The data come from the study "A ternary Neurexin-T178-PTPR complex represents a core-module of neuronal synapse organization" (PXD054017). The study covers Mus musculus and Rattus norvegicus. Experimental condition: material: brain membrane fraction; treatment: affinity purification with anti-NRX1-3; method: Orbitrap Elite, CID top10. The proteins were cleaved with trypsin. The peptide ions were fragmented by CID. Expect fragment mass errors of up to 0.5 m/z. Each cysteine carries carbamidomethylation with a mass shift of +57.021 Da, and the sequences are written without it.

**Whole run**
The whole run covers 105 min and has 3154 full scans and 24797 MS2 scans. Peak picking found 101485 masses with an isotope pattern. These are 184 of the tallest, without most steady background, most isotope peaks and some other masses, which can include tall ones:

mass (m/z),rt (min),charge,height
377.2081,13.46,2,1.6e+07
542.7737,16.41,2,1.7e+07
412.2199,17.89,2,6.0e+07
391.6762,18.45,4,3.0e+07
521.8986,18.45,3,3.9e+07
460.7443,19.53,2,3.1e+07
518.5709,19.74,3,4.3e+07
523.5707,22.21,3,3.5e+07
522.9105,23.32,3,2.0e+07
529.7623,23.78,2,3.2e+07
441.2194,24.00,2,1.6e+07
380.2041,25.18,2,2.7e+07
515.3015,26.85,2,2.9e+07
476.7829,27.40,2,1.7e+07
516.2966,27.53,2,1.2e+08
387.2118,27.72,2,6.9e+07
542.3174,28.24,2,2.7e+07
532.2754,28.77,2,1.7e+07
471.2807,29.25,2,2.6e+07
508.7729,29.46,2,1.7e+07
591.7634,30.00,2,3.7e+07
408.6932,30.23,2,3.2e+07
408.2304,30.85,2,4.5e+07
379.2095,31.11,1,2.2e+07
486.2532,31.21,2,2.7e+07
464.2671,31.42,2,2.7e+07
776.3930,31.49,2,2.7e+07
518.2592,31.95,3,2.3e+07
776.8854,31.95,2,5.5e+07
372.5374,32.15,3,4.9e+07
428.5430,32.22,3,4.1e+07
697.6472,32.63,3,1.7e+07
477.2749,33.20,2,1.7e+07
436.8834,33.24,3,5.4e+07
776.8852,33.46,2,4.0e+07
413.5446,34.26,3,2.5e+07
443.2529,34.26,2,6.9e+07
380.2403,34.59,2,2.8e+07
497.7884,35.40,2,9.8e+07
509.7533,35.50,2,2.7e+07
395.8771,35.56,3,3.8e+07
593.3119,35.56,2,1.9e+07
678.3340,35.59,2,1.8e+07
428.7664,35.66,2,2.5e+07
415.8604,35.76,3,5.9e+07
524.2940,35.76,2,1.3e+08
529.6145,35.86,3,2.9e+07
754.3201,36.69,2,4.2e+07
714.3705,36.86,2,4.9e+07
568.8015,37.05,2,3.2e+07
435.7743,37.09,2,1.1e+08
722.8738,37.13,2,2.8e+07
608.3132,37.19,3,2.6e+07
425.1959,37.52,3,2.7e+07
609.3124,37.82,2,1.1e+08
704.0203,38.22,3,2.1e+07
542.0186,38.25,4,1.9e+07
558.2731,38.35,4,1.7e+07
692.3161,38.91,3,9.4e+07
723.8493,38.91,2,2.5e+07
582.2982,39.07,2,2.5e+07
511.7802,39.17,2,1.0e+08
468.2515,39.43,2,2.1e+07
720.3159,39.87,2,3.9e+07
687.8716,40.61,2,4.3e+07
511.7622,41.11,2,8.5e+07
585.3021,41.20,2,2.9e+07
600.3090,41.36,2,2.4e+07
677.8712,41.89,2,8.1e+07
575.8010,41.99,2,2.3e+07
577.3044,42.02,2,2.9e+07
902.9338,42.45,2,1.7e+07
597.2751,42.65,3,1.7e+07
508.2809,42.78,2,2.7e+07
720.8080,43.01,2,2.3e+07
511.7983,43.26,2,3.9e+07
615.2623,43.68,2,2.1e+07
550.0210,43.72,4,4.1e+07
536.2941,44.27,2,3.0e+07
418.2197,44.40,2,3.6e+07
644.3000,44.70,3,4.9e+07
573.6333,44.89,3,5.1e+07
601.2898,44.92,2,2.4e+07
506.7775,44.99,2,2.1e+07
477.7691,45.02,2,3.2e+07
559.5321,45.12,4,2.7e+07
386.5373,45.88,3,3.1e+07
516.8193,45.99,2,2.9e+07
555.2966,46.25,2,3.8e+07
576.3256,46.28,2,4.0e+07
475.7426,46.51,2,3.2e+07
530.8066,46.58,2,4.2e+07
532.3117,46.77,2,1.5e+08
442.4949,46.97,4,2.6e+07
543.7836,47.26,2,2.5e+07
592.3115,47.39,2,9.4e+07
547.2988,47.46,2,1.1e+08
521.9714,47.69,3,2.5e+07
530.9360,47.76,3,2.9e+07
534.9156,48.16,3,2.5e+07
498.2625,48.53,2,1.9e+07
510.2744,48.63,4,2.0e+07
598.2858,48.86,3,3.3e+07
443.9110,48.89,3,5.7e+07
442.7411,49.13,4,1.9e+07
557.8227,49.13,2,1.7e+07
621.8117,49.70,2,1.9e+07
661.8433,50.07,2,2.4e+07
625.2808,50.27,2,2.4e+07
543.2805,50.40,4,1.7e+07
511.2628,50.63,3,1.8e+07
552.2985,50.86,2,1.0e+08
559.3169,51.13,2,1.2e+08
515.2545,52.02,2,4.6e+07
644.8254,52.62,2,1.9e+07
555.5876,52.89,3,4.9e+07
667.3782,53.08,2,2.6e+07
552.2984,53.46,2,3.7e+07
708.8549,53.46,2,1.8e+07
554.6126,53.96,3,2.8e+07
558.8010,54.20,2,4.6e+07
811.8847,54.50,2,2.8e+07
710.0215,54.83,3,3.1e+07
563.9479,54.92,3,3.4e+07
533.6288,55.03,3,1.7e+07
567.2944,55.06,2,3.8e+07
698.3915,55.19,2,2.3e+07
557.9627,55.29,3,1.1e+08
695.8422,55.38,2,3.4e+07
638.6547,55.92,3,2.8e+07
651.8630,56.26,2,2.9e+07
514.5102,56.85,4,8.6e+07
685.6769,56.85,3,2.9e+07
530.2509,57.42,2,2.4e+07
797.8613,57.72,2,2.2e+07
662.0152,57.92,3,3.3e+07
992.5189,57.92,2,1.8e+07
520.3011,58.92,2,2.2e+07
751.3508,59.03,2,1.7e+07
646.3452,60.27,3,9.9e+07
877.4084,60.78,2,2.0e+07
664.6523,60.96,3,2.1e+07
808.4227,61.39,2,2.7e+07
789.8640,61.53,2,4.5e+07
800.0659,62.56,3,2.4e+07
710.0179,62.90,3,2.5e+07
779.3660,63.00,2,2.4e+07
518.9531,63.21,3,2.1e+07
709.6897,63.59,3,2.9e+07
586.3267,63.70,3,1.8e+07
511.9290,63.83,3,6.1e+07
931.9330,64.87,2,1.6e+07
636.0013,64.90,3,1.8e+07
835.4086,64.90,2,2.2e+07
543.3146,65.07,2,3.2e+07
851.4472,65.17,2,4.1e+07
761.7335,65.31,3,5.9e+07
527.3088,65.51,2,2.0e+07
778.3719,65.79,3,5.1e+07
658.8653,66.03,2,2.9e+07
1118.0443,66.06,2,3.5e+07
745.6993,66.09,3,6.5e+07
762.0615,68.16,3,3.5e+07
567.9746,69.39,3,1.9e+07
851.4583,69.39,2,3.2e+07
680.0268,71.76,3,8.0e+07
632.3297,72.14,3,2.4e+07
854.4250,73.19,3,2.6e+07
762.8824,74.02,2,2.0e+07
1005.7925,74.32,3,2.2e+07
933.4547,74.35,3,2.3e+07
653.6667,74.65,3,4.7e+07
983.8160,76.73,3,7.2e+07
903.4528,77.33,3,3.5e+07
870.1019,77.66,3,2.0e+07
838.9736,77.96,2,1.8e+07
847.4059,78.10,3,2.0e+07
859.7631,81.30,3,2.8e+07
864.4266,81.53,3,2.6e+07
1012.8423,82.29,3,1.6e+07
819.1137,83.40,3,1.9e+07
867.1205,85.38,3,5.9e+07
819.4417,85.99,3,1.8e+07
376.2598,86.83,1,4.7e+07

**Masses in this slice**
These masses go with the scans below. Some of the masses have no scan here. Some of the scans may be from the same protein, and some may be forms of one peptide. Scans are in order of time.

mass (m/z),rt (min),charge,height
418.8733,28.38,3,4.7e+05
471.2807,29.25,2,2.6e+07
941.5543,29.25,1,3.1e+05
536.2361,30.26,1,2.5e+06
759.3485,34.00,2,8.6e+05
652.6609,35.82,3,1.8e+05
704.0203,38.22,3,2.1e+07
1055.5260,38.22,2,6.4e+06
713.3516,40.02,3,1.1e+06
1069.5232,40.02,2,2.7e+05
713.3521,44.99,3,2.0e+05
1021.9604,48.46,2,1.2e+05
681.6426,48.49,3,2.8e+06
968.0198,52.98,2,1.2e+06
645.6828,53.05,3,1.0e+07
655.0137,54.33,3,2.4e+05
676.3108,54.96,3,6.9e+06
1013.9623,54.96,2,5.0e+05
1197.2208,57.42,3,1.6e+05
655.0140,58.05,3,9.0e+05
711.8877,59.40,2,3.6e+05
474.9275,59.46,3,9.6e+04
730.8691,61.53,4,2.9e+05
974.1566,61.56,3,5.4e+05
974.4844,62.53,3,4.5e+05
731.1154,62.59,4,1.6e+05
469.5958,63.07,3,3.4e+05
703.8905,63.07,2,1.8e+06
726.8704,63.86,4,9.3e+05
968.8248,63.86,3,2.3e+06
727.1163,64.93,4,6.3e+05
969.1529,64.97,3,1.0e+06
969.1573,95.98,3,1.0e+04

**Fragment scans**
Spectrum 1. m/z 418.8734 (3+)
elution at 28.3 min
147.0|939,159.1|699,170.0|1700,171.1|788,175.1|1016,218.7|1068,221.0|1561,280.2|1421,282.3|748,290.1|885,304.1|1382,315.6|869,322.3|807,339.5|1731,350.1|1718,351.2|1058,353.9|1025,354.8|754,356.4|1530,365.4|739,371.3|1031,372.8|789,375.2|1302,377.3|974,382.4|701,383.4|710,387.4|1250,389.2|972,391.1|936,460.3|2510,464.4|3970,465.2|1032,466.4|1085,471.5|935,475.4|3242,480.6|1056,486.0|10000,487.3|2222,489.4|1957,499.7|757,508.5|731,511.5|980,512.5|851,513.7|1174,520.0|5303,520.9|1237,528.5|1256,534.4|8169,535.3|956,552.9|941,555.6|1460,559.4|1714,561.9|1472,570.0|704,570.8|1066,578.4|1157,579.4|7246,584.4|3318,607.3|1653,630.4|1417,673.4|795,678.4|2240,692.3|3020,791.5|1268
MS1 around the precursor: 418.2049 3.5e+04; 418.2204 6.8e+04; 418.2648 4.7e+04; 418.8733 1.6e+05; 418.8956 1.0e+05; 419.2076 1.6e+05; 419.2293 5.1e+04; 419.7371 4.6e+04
Proposed peptide: PTQHVNNWMK, 99%
From: Receptor-type tyrosine-protein phosphatase delta (Ptprd, Q64487)
Labelled peaks:
147.0 → y1
159.1 → imm W
282.3 → b5^2
339.5 → b6^2
464.4 → y3 or b4
489.4 → b8^2
578.4 → y4
579.4 → y9^2
692.3 → y5
791.5 → b7 or y6

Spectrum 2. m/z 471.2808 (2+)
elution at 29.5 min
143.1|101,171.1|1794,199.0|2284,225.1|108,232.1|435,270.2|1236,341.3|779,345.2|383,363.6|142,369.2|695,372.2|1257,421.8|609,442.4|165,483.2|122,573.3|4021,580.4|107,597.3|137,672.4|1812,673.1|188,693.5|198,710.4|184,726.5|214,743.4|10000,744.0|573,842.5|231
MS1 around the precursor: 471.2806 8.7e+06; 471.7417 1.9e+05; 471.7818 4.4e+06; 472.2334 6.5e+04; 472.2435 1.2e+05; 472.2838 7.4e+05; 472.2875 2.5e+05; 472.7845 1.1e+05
Proposed peptide: VVAVNNIGR, 99%
From: Receptor-type tyrosine-protein phosphatase delta (Ptprd, Q64487)
Labelled peaks:
171.1 → a2
199.0 → b2
232.1 → y2
270.2 → b3
341.3 → a4
345.2 → y3
369.2 → b4
372.2 → y7^2
421.8 → y8^2
483.2 → b5
573.3 → y5
597.3 → b6
672.4 → y6
710.4 → b7
743.4 → y7
842.5 → y8

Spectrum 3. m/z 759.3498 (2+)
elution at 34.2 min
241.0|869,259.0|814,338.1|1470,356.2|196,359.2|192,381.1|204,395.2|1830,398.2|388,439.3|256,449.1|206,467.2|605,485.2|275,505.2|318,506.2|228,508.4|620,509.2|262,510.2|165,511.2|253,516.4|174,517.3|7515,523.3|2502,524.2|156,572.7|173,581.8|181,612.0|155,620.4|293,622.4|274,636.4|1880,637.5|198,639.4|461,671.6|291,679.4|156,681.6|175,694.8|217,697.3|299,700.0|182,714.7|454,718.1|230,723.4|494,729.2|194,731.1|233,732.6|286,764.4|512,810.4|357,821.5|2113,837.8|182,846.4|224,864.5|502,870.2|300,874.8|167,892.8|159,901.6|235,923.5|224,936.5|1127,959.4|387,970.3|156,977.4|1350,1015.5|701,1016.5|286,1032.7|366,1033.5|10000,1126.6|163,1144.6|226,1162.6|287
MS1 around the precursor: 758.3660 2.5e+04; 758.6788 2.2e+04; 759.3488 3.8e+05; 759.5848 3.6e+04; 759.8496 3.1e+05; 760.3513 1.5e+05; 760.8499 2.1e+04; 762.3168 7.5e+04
Proposed peptide: EPEEPN(+0.98)GQIQGYR, 99%
From: Receptor-type tyrosine-protein phosphatase delta (Ptprd, Q64487)
Labelled peaks:
338.1 → b3-H2O or y2
356.2 → b3
395.2 → y3
467.2 → b4-H2O
485.2 → b4
505.2 → y4-H2O
517.3 → y9^2
523.3 → y4
524.2 → y4 13C
636.4 → y5
637.5 → y5 13C
697.3 → b6
764.4 → y6
821.5 → y7
864.5 → b8-H2O
936.5 → y8
977.4 → b9-H2O
1033.5 → y9
1144.6 → y10-H2O

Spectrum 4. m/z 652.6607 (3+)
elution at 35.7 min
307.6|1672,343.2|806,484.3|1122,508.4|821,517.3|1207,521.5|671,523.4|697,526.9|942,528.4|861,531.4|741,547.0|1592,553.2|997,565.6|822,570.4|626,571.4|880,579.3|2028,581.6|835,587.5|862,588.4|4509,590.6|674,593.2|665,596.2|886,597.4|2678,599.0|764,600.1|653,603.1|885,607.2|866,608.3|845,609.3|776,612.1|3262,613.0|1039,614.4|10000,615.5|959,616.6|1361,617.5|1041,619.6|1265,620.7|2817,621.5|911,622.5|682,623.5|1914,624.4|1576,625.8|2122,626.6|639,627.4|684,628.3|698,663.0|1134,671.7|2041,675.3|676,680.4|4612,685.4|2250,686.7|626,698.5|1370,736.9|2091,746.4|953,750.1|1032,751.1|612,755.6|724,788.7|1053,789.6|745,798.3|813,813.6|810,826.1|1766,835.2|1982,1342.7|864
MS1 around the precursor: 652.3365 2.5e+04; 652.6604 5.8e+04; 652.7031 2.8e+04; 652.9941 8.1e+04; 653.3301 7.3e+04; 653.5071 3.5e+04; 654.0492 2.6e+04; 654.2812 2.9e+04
Proposed peptide: ASEPVLTQTSEQAPSSAPR, 99%
From: Receptor-type tyrosine-protein phosphatase delta (Ptprd, Q64487)
Labelled peaks:
343.2 → y3
484.3 → b5
517.3 → y5
579.3 → b6-H2O
597.4 → b6
614.4 → y6
615.5 → y6 13C
627.4 → b12-H2O^2
663.0 → b13-H2O^2
680.4 → y13^2
685.4 → y7
698.5 → b7
736.9 → y14^2
826.1 → y16-H2O^2
835.2 → y16^2
1342.7 → b13

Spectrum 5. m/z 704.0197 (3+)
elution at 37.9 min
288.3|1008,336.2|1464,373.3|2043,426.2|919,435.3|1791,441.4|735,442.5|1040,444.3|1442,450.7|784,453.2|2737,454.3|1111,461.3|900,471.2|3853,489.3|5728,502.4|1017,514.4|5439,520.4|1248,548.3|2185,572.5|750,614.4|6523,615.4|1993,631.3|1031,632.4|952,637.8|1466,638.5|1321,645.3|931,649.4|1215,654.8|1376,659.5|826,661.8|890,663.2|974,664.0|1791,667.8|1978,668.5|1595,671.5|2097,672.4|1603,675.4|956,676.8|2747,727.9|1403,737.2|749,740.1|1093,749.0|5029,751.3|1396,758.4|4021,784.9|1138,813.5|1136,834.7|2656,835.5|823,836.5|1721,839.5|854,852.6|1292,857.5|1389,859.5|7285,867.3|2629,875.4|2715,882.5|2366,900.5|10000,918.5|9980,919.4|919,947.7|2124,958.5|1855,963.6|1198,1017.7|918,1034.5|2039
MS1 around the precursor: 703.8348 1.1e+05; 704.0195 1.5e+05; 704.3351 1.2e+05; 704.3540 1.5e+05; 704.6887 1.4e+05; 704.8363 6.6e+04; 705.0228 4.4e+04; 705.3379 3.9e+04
Against scan 4, the neutral mass is about 154.08 Da heavier. Recurring here: that scan's y6 and y14^2. Moved by the same mass: that scan's b5 to 638.5 (b7 here), b6 to 751.3 (b8 here), b7 to 852.6 (b9 here).
Proposed peptide: GPASEPVLTQTSEQAPSSAPR, 85%
From: Receptor-type tyrosine-protein phosphatase delta (Ptprd, Q64487)
Labelled peaks:
614.4 → y6
615.4 → y6 13C
638.5 → b7
649.4 → b13^2
737.2 → y14^2
749.0 → b15^2
751.3 → b8
813.5 → y8
852.6 → b9

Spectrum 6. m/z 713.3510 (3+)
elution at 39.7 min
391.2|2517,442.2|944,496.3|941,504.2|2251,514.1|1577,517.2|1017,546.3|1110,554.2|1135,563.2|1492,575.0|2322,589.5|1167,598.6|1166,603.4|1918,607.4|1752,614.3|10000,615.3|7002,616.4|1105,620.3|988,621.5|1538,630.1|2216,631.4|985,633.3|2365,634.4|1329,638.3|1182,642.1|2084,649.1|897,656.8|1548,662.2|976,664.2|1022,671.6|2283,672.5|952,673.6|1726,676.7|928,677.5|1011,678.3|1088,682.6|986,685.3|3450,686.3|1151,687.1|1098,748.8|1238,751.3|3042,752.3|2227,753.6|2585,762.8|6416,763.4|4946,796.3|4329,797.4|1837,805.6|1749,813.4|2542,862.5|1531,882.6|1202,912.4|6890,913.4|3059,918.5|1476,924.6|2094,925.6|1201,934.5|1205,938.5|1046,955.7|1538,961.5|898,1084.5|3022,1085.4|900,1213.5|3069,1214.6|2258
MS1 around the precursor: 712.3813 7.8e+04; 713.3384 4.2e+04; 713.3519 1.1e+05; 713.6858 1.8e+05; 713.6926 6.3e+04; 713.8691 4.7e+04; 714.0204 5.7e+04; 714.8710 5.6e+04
Proposed peptide: GPASEPVLT(+27.99)QTSEQAPSSAPR, 25% or GPASEPVLTQTS(+27.99)EQAPSSAPR, 5%
The doubt is over which residue is modified.
From: Receptor-type tyrosine-protein phosphatase delta (Ptprd, Q64487), if the peptide is right
Labelled peaks (best match):
442.2 → b5
517.2 → y5
614.3 → y6
620.3 → b7-H2O
630.1 → y12^2
638.3 → b7
685.3 → y7
686.3 → y7 13C
751.3 → b8 or y14^2
762.8 → b15^2
813.4 → y8
862.5 → b9-H2O

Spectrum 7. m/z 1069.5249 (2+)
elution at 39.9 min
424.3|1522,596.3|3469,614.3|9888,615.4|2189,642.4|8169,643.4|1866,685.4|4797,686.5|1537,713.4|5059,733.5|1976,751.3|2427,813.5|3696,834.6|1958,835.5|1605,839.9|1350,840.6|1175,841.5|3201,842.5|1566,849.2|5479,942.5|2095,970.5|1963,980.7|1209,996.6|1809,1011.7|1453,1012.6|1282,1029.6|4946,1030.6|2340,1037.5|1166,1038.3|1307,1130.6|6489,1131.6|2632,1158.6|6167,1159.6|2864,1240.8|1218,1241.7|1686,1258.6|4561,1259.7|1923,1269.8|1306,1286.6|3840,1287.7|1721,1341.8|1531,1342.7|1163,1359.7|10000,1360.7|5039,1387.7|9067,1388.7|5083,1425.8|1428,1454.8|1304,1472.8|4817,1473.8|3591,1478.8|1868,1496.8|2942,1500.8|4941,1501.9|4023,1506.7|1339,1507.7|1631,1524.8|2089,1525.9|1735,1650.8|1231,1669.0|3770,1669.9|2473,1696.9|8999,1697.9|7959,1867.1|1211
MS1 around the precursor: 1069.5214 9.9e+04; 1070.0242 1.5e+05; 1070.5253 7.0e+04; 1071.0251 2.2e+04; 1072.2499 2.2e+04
Relative to scan 4, the neutral mass is about 182.07 Da heavier. Recurring here: that scan's y6 and y7. Moved by the same mass: that scan's b13 to 1524.8 (b15 here).
Proposed peptide: GPASEPVLTQT(+27.99)SEQAPSSAPR, 85%
From: Receptor-type tyrosine-protein phosphatase delta (Ptprd, Q64487)
Labelled peaks:
424.3 → b5-H2O
596.3 → y6-H2O
614.3 → y6
615.4 → y6 13C
685.4 → y7
686.5 → y7 13C
733.5 → b8-H2O
751.3 → b8 or y14^2
813.5 → y8
834.6 → b9-H2O
849.2 → y16^2
942.5 → y9
980.7 → b10
1029.6 → y10
1030.6 → y10 13C
1158.6 → y11
1159.6 → y11 13C
1286.6 → y12
1287.7 → y12 13C
1387.7 → y13
1388.7 → y13 13C
1496.8 → a15
1500.8 → y14
1501.9 → y14 13C
1506.7 → b15-H2O
1507.7 → b15-NH3
1524.8 → b15
1525.9 → b15 13C
1696.9 → y16
1697.9 → y16 13C
1867.1 → b19

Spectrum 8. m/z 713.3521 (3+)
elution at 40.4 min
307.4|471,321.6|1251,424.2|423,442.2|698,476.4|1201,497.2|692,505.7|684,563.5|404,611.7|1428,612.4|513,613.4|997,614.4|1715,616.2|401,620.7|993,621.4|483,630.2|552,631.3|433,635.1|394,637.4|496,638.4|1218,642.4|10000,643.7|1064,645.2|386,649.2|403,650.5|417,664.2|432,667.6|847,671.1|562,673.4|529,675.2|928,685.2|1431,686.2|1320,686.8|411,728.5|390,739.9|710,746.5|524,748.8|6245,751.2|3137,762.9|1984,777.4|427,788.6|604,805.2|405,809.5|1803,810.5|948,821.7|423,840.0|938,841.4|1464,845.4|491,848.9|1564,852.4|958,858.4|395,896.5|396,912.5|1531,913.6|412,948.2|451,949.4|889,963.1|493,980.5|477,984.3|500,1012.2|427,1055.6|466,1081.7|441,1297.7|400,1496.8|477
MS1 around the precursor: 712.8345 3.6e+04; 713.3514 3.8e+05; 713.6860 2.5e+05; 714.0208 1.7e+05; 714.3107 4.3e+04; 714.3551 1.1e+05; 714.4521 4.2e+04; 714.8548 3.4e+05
Proposed peptide: GPASEPVLTQTSEQAPSS(+27.99)APR, 20% or GPASEPVLTQTSEQAPS(+27.99)SAPR, 20%
The doubt is over which residue is modified.
From: Receptor-type tyrosine-protein phosphatase delta (Ptprd, Q64487), if the peptide is right
Labelled peaks (best match):
321.6 → y6^2
424.2 → b5-H2O
442.2 → b5
638.4 → b7
642.4 → y6
643.7 → y12^2
649.2 → b13^2
739.9 → b15-H2O^2
748.8 → b15^2
751.2 → b8 or y14^2
840.0 → y16-H2O^2
841.4 → y8
848.9 → y16^2
852.4 → b9
980.5 → b10
1081.7 → b11
1297.7 → b13
1496.8 → b15

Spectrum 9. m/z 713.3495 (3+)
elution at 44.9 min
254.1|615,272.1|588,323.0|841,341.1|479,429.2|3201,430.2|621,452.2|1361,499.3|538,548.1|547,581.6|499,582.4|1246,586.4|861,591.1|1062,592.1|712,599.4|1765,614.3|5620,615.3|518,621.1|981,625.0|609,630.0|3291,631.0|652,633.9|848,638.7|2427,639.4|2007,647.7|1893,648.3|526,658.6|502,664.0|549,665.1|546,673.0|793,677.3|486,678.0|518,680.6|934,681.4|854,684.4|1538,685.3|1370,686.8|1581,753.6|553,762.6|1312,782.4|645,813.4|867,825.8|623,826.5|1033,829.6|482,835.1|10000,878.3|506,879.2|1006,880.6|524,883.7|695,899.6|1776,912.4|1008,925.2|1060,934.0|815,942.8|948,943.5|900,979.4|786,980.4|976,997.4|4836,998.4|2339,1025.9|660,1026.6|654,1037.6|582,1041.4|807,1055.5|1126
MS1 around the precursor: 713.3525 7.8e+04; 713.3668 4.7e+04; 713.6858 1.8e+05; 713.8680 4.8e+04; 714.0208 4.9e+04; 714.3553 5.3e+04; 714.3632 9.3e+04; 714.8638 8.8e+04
Relative to scan 5, this peptide measures about 27.99 Da heavier. The peaks in common include that scan's y6 and y8. Moved by the same mass: that scan's b9 to 880.6.
Proposed peptide: (+27.99)-GPASEPVLTQTSEQAPSSAPR, 60% or GPAS(+27.99)EPVLTQTSEQAPSSAPR, 25%
The doubt is over which residue is modified.
From: Receptor-type tyrosine-protein phosphatase delta (Ptprd, Q64487)
Labelled peaks (best match):
272.1 → y2
323.0 → b4-H2O
341.1 → b4
452.2 → b5-H2O
499.3 → y5-H2O
614.3 → y6
615.3 → y6 13C
630.0 → y12^2
648.3 → b7-H2O
680.6 → y13^2
813.4 → y8
835.1 → y16^2
880.6 → b9
899.6 → y17^2
934.0 → b19^2 or y18-H2O^2

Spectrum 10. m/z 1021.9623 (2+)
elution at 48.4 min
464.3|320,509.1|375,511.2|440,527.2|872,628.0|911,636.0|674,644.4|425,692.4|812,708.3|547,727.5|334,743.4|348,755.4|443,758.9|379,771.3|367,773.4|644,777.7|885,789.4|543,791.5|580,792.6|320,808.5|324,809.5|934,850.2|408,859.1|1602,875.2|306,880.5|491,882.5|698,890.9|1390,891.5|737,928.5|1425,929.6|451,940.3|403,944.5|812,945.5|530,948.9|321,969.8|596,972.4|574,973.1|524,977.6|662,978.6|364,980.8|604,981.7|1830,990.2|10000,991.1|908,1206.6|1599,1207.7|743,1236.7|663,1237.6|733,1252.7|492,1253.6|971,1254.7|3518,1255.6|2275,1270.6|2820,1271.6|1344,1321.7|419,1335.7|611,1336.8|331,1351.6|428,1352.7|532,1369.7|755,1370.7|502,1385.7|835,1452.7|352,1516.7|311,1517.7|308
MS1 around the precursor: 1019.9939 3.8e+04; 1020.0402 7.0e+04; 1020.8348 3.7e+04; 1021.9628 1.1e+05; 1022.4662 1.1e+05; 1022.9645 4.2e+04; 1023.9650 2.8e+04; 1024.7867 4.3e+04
Proposed peptide: VYYTM(+15.99)DPTQHVNNWMK, 99%
From: Receptor-type tyrosine-protein phosphatase delta (Ptprd, Q64487)
Labelled peaks:
464.3 → y3
527.2 → b4
628.0 → y10^2
692.4 → y5
758.9 → y12^2
771.3 → b6-H2O
773.4 → y6-H2O
789.4 → b6
791.5 → y6
792.6 → y6 13C
809.5 → y13^2
890.9 → y14^2
928.5 → y7
929.6 → y7 13C
972.4 → y15^2
1236.7 → y10-H2O
1237.6 → y10-NH3
1252.7 → b10
1254.7 → y10
1255.6 → y10 13C
1352.7 → y11-NH3
1369.7 → y11
1370.7 → y11 13C
1516.7 → y12
1517.7 → y12 13C

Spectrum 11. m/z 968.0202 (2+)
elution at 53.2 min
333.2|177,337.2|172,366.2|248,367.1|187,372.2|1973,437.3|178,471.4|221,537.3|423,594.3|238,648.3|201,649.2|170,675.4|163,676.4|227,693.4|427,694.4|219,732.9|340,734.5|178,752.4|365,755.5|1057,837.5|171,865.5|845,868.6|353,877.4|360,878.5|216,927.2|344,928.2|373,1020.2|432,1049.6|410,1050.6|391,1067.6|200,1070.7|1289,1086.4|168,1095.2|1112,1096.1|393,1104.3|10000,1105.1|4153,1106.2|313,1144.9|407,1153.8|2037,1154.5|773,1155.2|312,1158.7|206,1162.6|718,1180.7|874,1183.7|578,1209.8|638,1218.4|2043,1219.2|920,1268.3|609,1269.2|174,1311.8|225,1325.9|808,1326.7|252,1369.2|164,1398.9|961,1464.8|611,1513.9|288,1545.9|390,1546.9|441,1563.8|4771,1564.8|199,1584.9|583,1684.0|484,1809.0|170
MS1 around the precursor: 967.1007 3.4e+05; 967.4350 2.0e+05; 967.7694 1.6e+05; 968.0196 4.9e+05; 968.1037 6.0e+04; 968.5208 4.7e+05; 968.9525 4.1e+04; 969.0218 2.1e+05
Proposed peptide: HNVADSQITTIGNLVPQK, 99%
From: Receptor-type tyrosine-protein phosphatase delta (Ptprd, Q64487)
Labelled peaks:
333.2 → b3-H2O
372.2 → y3
471.4 → y4
537.3 → b5
676.4 → b13^2
732.9 → b14^2
752.4 → b7
755.5 → y7
837.5 → a8
865.5 → b8
868.6 → y8
1049.6 → b10-H2O
1067.6 → b10
1070.7 → y10
1162.6 → b11-H2O
1180.7 → b11
1183.7 → y11
1311.8 → y12
1398.9 → y13
1464.8 → b14
1513.9 → y14
1545.9 → b15-H2O
1546.9 → b15-NH3
1563.8 → b15
1564.8 → b15 13C
1584.9 → y15
1684.0 → y16

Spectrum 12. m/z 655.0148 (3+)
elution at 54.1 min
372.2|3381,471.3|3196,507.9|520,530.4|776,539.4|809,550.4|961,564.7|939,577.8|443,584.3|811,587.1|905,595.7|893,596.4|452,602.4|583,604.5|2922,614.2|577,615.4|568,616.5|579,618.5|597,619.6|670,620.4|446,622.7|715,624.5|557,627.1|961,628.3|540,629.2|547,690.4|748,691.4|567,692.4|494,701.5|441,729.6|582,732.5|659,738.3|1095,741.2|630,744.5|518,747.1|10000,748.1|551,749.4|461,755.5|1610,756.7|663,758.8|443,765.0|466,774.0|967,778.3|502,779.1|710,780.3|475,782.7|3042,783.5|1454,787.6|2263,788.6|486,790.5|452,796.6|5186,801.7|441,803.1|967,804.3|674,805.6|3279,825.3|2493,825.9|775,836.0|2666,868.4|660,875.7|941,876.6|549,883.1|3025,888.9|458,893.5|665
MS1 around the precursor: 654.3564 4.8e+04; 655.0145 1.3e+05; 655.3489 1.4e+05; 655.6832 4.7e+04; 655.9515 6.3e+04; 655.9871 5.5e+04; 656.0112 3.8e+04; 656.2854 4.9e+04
Proposed peptide: (+27.99)-HNVADSQITTIGNLVPQK, 30% or HNVADS(+27.99)QITTIGNLVPQK, 5%
The doubt is over which residue is modified.
From: Receptor-type tyrosine-protein phosphatase delta (Ptprd, Q64487), if the peptide is right
Labelled peaks (best match):
372.2 → y3
471.3 → y4
539.4 → b10-H2O^2
584.3 → y5
747.1 → b14^2
755.5 → y7
756.7 → y7 13C
787.6 → b15-H2O^2
796.6 → b15^2
836.0 → b16-H2O^2
893.5 → b8

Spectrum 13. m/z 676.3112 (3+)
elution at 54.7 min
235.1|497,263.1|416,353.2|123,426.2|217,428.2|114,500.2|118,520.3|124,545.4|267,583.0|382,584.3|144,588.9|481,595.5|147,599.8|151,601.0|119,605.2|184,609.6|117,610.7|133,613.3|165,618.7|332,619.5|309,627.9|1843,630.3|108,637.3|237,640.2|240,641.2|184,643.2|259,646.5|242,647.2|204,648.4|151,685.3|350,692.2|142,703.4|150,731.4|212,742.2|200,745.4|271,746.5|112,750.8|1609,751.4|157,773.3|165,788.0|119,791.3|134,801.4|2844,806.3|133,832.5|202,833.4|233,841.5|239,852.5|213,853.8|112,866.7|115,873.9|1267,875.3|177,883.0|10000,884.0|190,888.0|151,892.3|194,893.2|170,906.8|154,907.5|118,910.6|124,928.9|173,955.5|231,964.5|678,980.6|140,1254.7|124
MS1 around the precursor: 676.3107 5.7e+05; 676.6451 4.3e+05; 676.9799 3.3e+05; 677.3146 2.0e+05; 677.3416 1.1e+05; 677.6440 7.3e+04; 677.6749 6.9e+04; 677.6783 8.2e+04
Compared with scan 10, this peptide measures about 16.00 Da lighter. Recurring here: that scan's y10^2. Shifted by that mass, divided by the ion's charge: that scan's y12^2 to 750.8, y13^2 to 801.4, y14^2 to 883.0, y15^2 to 964.5.
Proposed peptide: VYYTMDPTQHVNNWMK, 99%
From: Receptor-type tyrosine-protein phosphatase delta (Ptprd, Q64487)
Labelled peaks:
235.1 → a2
263.1 → b2
426.2 → b3
627.9 → y10^2
640.2 → b5-H2O
685.3 → y11^2
745.4 → a6
750.8 → y12^2
801.4 → y13^2
873.9 → y14-H2O^2
883.0 → y14^2
955.5 → y15-H2O^2
964.5 → y15^2

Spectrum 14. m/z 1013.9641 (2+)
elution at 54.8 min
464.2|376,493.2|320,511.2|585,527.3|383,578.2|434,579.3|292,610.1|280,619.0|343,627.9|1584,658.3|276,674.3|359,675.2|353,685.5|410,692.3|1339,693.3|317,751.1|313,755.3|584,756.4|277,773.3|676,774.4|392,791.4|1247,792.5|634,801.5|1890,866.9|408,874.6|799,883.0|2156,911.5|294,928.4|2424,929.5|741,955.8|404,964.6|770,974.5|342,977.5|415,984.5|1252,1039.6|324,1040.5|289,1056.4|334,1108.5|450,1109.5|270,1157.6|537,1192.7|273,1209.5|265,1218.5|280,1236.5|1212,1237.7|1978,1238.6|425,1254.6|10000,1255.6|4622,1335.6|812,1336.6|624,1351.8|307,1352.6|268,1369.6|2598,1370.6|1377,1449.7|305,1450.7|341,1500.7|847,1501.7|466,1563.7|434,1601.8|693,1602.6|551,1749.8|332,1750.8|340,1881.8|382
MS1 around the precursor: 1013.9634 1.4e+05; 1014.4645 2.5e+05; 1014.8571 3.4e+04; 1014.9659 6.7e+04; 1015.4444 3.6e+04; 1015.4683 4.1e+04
Same neutral mass as scan 13, at another charge and at about the same time. Recurring here: that scan's y10^2, y11^2, y12^2, y13^2, y14^2 and y15^2.
Proposed peptide: VYYTMDPTQHVNNWMK, 99%
From: Receptor-type tyrosine-protein phosphatase delta (Ptprd, Q64487)
Labelled peaks:
464.2 → y3
527.3 → b4
578.2 → y4
627.9 → y10^2
658.3 → b5
674.3 → y5-H2O
685.5 → y11^2
692.3 → y5
693.3 → y5 13C
751.1 → y12^2
755.3 → b6-H2O
756.4 → b6-H2O 13C
773.3 → b6
791.4 → y6
792.5 → y6 13C
801.5 → y13^2
883.0 → y14^2
911.5 → y7-NH3
928.4 → y7
929.5 → y7 13C
964.6 → y15^2
1039.6 → y8-NH3
1157.6 → y9
1218.5 → b10-H2O
1236.5 → b10
1237.7 → y10-NH3
1238.6 → y10-NH3 13C
1254.6 → y10
1255.6 → y10 13C
1335.6 → b11
1336.6 → b11 13C
1369.6 → y11
1370.6 → y11 13C
1449.7 → b12
1450.7 → b12 13C
1500.7 → y12
1501.7 → y12 13C
1563.7 → b13
1601.8 → y13
1602.6 → y13 13C
1749.8 → b14
1750.8 → b14 13C

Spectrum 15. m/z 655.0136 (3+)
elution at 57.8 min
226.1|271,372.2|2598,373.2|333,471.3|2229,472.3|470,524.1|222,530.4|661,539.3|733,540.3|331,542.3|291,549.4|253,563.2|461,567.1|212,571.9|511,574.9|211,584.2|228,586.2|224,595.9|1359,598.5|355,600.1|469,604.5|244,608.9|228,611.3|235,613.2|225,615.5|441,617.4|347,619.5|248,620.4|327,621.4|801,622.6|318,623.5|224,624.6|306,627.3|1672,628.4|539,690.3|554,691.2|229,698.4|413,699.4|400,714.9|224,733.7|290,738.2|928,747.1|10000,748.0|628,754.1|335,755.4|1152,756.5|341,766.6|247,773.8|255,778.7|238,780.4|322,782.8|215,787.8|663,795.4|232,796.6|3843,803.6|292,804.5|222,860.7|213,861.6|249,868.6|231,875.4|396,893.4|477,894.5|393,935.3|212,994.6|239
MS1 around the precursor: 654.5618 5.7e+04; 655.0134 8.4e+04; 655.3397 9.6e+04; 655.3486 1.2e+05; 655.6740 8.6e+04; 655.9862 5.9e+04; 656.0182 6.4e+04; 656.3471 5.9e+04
Relative to scan 11, this peptide measures about 27.99 Da heavier. Shared peaks include scan 11's y3, y4, y7 and y8. Shifted by that mass, divided by the ion's charge: that scan's b7 to 780.4, b8 to 893.4, b13^2 to 690.3, b14^2 to 747.1.
Proposed peptide: (+27.99)-HNVADSQITTIGNLVPQK, 70% or HNVADS(+27.99)QITTIGNLVPQK, 15%
The doubt is over which residue is modified.
From: Receptor-type tyrosine-protein phosphatase delta (Ptprd, Q64487)
Labelled peaks (best match):
372.2 → y3
373.2 → y3 13C
471.3 → y4
472.3 → y4 13C
595.9 → b11-H2O^2
690.3 → b13^2
698.4 → y6
747.1 → b14^2
755.4 → y7
756.5 → y7 13C
780.4 → b7
796.6 → b15^2
868.6 → y8
875.4 → b8-H2O
893.4 → b8

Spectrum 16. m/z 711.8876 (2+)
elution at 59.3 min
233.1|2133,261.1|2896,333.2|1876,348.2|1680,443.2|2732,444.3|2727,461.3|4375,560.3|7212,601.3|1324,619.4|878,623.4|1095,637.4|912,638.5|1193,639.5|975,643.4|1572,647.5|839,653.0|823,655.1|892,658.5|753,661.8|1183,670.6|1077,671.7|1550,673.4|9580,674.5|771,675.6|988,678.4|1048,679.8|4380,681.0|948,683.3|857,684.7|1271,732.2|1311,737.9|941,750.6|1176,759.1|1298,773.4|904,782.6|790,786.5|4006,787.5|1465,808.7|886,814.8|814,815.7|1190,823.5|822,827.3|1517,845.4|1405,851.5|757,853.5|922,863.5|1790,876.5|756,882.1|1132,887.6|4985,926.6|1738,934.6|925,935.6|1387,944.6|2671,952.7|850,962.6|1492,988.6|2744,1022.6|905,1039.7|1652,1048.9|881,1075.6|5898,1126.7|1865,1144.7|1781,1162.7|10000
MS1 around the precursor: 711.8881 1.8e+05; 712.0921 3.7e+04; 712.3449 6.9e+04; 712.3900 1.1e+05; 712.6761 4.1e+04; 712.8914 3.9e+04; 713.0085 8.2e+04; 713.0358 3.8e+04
Proposed peptide: M(+15.99)LSSTTILVQWK, 99%
From: Receptor-type tyrosine-protein phosphatase delta (Ptprd, Q64487)
Labelled peaks:
233.1 → a2
261.1 → b2
333.2 → y2
348.2 → b3
443.2 → y3-H2O
461.3 → y3
560.3 → y4
637.4 → b6
638.5 → y11^2
673.4 → y5
674.5 → y5 13C
786.5 → y6
787.5 → y6 13C
845.4 → b8-H2O
863.5 → b8
887.6 → y7
934.6 → a9
944.6 → b9-H2O
962.6 → b9
988.6 → y8
1075.6 → y9
1144.7 → y10-H2O
1162.7 → y10

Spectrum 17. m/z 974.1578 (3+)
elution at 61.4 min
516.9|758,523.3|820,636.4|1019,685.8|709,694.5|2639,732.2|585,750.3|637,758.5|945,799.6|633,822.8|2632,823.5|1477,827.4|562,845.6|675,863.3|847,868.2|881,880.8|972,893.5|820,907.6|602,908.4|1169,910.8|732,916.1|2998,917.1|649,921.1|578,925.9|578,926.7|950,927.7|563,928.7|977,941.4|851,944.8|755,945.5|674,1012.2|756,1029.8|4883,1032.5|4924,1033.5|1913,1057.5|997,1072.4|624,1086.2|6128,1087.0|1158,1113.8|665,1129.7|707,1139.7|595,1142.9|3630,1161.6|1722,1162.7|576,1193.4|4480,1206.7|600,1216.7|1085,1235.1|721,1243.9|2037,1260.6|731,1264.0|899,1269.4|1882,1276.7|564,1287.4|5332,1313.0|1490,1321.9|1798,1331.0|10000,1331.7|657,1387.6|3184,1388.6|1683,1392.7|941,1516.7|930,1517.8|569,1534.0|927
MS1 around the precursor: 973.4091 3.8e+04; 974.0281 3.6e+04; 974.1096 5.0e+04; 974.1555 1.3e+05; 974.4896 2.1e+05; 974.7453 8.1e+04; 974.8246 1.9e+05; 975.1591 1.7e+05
Relative to scan 3, this peptide measures about 1402.77 Da heavier. Recurring here: that scan's y4, y5 and y9^2.
Proposed peptide: M(+15.99)LSSTTILVQWKEPEEPNGQIQGYR, 99%
From: Receptor-type tyrosine-protein phosphatase delta (Ptprd, Q64487)
Labelled peaks:
516.9 → y9^2
523.3 → y4
636.4 → y5
694.5 → y12^2
750.3 → b7
822.8 → y14^2
845.6 → b8-H2O
863.3 → b8
880.8 → b15^2
916.1 → y15^2
1029.8 → y17^2
1032.5 → y9
1033.5 → y9 13C
1086.2 → y18^2
1142.9 → y19^2
1161.6 → y10
1162.7 → y10 13C
1193.4 → y20^2
1243.9 → y21^2
1264.0 → b22^2
1276.7 → b11
1287.4 → y22^2
1331.0 → y23^2
1387.6 → y12
1388.6 → y12 13C
1516.7 → y13
1517.8 → y13 13C
1534.0 → b13

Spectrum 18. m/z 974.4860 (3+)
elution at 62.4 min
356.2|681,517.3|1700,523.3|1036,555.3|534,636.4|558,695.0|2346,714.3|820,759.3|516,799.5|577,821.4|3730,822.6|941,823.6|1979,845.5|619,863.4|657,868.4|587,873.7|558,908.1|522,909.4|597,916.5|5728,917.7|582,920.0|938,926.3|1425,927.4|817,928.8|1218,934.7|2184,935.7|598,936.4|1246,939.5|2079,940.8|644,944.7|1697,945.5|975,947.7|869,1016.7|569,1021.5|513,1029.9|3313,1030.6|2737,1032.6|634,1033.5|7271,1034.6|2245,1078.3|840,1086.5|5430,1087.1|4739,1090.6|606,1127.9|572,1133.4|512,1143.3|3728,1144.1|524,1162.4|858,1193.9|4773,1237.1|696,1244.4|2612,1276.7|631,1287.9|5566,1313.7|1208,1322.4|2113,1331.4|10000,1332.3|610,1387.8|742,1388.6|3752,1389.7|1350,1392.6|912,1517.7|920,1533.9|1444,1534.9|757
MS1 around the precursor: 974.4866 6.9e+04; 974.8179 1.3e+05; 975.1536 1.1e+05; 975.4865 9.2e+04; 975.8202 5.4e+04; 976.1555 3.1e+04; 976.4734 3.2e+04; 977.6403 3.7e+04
Relative to scan 17, the neutral mass is about 0.98 Da heavier. Recurring here: scan 17's y15^2, y17^2, y18^2, y19^2, y20^2, y21^2, y22^2 and y23^2.
Proposed peptide: M(+15.99)LSSTTILVQWKEPEEPN(+0.98)GQIQGYR, 95%
From: Receptor-type tyrosine-protein phosphatase delta (Ptprd, Q64487)
Labelled peaks:
517.3 → y9^2
523.3 → y4
636.4 → y5
695.0 → y12^2
759.3 → y13^2
821.4 → y7
822.6 → y7 13C
823.6 → y14^2
845.5 → b8-H2O
863.4 → b8
916.5 → y15^2
936.4 → y8
1029.9 → y17^2
1033.5 → y9
1034.6 → y9 13C
1086.5 → y18^2
1090.6 → b10
1143.3 → y19^2
1162.4 → y10
1193.9 → y20^2
1244.4 → y21^2
1276.7 → b11
1287.9 → y22^2
1322.4 → y23-H2O^2
1331.4 → y23^2
1387.8 → y24^2
1388.6 → y12
1389.7 → y12 13C
1517.7 → y13
1533.9 → b13
1534.9 → b13 13C

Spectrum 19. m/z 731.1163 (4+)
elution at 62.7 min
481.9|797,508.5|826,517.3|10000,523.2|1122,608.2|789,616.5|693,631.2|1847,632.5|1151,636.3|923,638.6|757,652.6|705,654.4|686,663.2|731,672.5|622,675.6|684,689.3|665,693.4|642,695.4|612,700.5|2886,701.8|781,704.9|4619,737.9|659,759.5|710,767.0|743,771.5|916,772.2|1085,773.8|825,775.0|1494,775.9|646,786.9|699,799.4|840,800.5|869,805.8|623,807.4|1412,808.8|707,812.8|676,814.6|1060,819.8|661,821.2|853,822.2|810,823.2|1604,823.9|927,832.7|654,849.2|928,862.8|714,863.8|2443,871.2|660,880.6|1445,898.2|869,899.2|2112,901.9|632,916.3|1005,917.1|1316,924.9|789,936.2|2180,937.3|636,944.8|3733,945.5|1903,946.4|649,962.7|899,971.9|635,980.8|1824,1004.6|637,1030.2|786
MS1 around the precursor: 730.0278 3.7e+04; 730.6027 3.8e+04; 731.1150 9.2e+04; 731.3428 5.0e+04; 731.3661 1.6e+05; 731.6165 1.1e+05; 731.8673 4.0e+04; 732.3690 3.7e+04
Same neutral mass as scan 18, in a different charge state and at about the same time. Shared peaks include that scan's y4, y5, y9^2, y14^2, y15^2 and y17^2.
Proposed peptide: M(+15.99)LSSTTILVQWKEPEEPN(+0.98)GQIQGYR, 85% or M(+15.99)LSSTTILVQWKEPEEPNGQ(+0.98)IQGYR, 10%
The doubt is over which residue is modified.
From: Receptor-type tyrosine-protein phosphatase delta (Ptprd, Q64487)
Labelled peaks (best match):
517.3 → y9^2
523.2 → y4
636.3 → y5
823.2 → y14^2
880.6 → b15^2
916.3 → y15^2
936.2 → b16-H2O^2 or y8
944.8 → b16^2
962.7 → b9
980.8 → y16^2
1030.2 → y17^2

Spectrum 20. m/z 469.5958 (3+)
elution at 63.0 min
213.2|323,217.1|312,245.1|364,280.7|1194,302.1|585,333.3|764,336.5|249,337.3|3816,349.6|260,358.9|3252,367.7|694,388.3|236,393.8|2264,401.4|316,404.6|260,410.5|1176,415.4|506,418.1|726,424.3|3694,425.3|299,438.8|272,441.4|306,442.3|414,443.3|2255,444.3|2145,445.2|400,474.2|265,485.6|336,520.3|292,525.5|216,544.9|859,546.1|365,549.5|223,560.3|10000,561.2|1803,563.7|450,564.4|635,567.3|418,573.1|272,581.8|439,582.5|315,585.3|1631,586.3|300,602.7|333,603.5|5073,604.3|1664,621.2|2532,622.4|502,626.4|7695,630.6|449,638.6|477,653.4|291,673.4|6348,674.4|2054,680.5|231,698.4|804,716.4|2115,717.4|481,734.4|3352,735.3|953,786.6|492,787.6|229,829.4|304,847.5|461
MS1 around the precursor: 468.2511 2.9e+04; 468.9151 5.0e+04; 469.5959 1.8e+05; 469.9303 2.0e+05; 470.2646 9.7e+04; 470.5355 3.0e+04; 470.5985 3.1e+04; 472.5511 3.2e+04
Compared with scan 16, this peptide measures about 16.00 Da lighter. Recurring here: that scan's y2, y4, y5 and y6. Moved by the same mass: that scan's b2 to 245.1, b6 to 621.2, b8 to 847.5.
Proposed peptide: MLSSTTILVQWK, 99%
From: Receptor-type tyrosine-protein phosphatase delta (Ptprd, Q64487)
Labelled peaks:
217.1 → a2
245.1 → b2
280.7 → y4^2
333.3 → y2
337.3 → y5^2
358.9 → b7-H2O^2
367.7 → b7^2
393.8 → y6^2
424.3 → b8^2
443.3 → y3-H2O
520.3 → b5
560.3 → y4
561.2 → y4 13C
581.8 → y10^2
621.2 → b6
622.4 → b6 13C
673.4 → y5
674.4 → y5 13C
716.4 → b7-H2O
717.4 → b7-H2O 13C
734.4 → b7
735.3 → b7 13C
786.6 → y6
787.6 → y6 13C
829.4 → b8-H2O
847.5 → b8

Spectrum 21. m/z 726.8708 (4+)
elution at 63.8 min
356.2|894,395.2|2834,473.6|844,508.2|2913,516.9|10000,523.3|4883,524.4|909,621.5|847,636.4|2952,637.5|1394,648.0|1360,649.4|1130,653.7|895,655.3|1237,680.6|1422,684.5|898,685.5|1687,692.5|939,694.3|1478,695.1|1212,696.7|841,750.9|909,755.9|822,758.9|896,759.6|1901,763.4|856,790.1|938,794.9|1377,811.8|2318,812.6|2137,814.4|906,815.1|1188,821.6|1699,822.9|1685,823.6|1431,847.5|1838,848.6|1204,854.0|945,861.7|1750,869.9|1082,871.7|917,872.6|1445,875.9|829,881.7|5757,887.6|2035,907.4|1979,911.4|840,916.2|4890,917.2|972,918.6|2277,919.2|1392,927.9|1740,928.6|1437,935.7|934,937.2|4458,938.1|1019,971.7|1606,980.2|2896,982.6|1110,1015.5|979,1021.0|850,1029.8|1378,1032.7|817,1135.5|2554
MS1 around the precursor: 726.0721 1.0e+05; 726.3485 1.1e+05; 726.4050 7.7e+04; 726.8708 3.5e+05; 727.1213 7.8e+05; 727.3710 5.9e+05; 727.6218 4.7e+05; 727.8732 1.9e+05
Compared with scan 17, this peptide measures about 16.00 Da lighter. Recurring here: scan 17's y4, y5, y9, y9^2, y14^2, y15^2 and y17^2. Shifted by that mass, divided by the ion's charge: scan 17's b8 to 847.5, b15^2 to 872.6.
Proposed peptide: MLSSTTILVQWKEPEEPNGQIQGYR, 99%
From: Receptor-type tyrosine-protein phosphatase delta (Ptprd, Q64487)
Labelled peaks:
395.2 → y3
516.9 → y9^2
523.3 → y4
524.4 → y4 13C
636.4 → y5
637.5 → y5 13C
758.9 → y13^2
759.6 → b13^2
821.6 → y7
822.9 → y14^2
847.5 → b8
848.6 → b8 13C
872.6 → b15^2
916.2 → y15^2
918.6 → a9 or y8-NH3
937.2 → b16^2
980.2 → y16^2
1015.5 → y9-NH3
1029.8 → y17^2
1032.7 → y9

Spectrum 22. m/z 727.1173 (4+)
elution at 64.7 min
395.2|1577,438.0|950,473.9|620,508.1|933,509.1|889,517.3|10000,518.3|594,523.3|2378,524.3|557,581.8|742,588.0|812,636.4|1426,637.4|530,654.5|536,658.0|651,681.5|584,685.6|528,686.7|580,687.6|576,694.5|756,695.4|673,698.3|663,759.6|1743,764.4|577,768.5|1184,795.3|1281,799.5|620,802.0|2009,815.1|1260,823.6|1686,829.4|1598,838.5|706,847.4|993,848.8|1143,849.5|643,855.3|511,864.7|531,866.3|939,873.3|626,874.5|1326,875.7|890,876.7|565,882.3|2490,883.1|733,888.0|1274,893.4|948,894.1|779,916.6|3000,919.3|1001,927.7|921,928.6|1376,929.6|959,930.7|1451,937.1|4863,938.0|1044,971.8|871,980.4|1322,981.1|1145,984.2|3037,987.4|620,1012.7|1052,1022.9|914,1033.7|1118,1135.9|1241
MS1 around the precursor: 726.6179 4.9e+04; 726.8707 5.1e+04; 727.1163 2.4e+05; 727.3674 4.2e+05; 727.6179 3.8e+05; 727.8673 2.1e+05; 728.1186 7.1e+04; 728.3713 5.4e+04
Compared with scan 21, this peptide measures about 0.99 Da heavier. Recurring here: that scan's b8, b16^2, y3, y4, y5, y9^2, y15^2 and y16^2.
Proposed peptide: MLSSTTILVQWKEPEEPN(+0.98)GQIQGYR, 90%
From: Receptor-type tyrosine-protein phosphatase delta (Ptprd, Q64487)
Labelled peaks:
395.2 → y3
517.3 → y9^2
523.3 → y4
524.3 → y4 13C
581.8 → y10^2
636.4 → y5
637.4 → y5 13C
759.6 → y13^2 or b13^2
764.4 → y6
823.6 → y14^2
829.4 → b8-H2O
847.4 → b8
888.0 → y23^3
916.6 → y15^2
937.1 → b16^2
980.4 → y16^2
1033.7 → y9
1135.9 → b20^2

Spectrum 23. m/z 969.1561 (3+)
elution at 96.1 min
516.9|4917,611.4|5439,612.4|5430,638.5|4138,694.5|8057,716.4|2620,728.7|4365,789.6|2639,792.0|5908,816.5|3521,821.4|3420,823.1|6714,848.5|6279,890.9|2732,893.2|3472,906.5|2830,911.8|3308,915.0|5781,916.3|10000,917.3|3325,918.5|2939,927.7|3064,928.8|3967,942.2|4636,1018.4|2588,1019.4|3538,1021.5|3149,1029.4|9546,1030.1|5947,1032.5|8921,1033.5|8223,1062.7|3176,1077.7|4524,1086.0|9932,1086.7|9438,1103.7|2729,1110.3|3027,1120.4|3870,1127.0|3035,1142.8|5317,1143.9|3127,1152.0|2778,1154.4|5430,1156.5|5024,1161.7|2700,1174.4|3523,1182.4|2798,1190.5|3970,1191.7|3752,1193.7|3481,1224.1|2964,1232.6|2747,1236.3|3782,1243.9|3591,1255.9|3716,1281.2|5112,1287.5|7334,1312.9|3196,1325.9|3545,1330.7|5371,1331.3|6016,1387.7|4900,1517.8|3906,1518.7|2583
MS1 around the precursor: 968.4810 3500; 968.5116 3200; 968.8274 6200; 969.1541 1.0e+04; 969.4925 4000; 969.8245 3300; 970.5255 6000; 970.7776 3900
Proposed peptide: MLSSTTILVQ(+0.98)WKEPEEPNGQIQGYR, 15% or MLSSTTILVQWKEPEEPNGQIQGYR isolated at M+1, 10%
From: Receptor-type tyrosine-protein phosphatase delta (Ptprd, Q64487), if the peptide is right
Labelled peaks (best match):
694.5 → y12^2
716.4 → b7-H2O
821.4 → y7
823.1 → y14^2
916.3 → y15^2
1030.1 → y17^2
1032.5 → y9
1086.7 → y18^2
1161.7 → y10
1193.7 → y20^2
1331.3 → y23^2
1387.7 → y12 or y24^2

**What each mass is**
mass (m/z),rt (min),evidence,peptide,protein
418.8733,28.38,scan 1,PTQHVNNWMK,Ptprd
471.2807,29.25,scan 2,VVAVNNIGR,Ptprd
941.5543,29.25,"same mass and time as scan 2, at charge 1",VVAVNNIGR,Ptprd
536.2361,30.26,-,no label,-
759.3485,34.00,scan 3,EPEEPN(+0.98)GQIQGYR,Ptprd
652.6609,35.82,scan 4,ASEPVLTQTSEQAPSSAPR,Ptprd
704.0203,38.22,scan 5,GPASEPVLTQTSEQAPSSAPR,Ptprd
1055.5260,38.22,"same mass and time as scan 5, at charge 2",GPASEPVLTQTSEQAPSSAPR,Ptprd
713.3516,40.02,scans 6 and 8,GPASEPVLT(+27.99)QTSEQAPSSAPR (only a guess),"Ptprd, if the peptide is right"
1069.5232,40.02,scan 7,GPASEPVLTQT(+27.99)SEQAPSSAPR,Ptprd
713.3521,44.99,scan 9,(+27.99)-GPASEPVLTQTSEQAPSSAPR (site uncertain),Ptprd
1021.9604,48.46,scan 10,VYYTM(+15.99)DPTQHVNNWMK,Ptprd
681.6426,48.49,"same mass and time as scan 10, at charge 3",VYYTM(+15.99)DPTQHVNNWMK,Ptprd
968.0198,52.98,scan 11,HNVADSQITTIGNLVPQK,Ptprd
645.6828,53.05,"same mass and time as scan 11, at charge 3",HNVADSQITTIGNLVPQK,Ptprd
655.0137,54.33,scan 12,(+27.99)-HNVADSQITTIGNLVPQK (only a guess),"Ptprd, if the peptide is right"
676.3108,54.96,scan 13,VYYTMDPTQHVNNWMK,Ptprd
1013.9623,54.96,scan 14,VYYTMDPTQHVNNWMK,Ptprd
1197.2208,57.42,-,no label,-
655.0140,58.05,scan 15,(+27.99)-HNVADSQITTIGNLVPQK (site uncertain),Ptprd
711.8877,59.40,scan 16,M(+15.99)LSSTTILVQWK,Ptprd
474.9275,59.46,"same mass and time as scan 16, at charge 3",M(+15.99)LSSTTILVQWK,Ptprd
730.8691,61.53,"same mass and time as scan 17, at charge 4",M(+15.99)LSSTTILVQWKEPEEPNGQIQGYR,Ptprd
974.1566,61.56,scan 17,M(+15.99)LSSTTILVQWKEPEEPNGQIQGYR,Ptprd
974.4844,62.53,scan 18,M(+15.99)LSSTTILVQWKEPEEPN(+0.98)GQIQGYR,Ptprd
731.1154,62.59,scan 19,M(+15.99)LSSTTILVQWKEPEEPN(+0.98)GQIQGYR (site uncertain),Ptprd
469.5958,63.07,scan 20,MLSSTTILVQWK,Ptprd
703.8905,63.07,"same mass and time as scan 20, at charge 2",MLSSTTILVQWK,Ptprd
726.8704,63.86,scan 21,MLSSTTILVQWKEPEEPNGQIQGYR,Ptprd
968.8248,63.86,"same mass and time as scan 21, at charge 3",MLSSTTILVQWKEPEEPNGQIQGYR,Ptprd
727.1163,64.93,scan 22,MLSSTTILVQWKEPEEPN(+0.98)GQIQGYR,Ptprd
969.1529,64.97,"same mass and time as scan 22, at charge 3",MLSSTTILVQWKEPEEPN(+0.98)GQIQGYR,Ptprd
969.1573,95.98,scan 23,MLSSTTILVQ(+0.98)WKEPEEPNGQIQGYR (only a guess),"Ptprd, if the peptide is right"

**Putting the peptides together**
- Scans 1, 2, 3, 4, 5, 7, 9, 10, 11, 13, 14, 15, 16, 17, 18, 19, 20, 21 and 22: 9 peptides of Receptor-type tyrosine-protein phosphatase delta (Ptprd, Q64487). These scans cover residues 393-422 and 428-486 of its 1912 residues. Scans 6, 8, 12 and 23 may belong here too.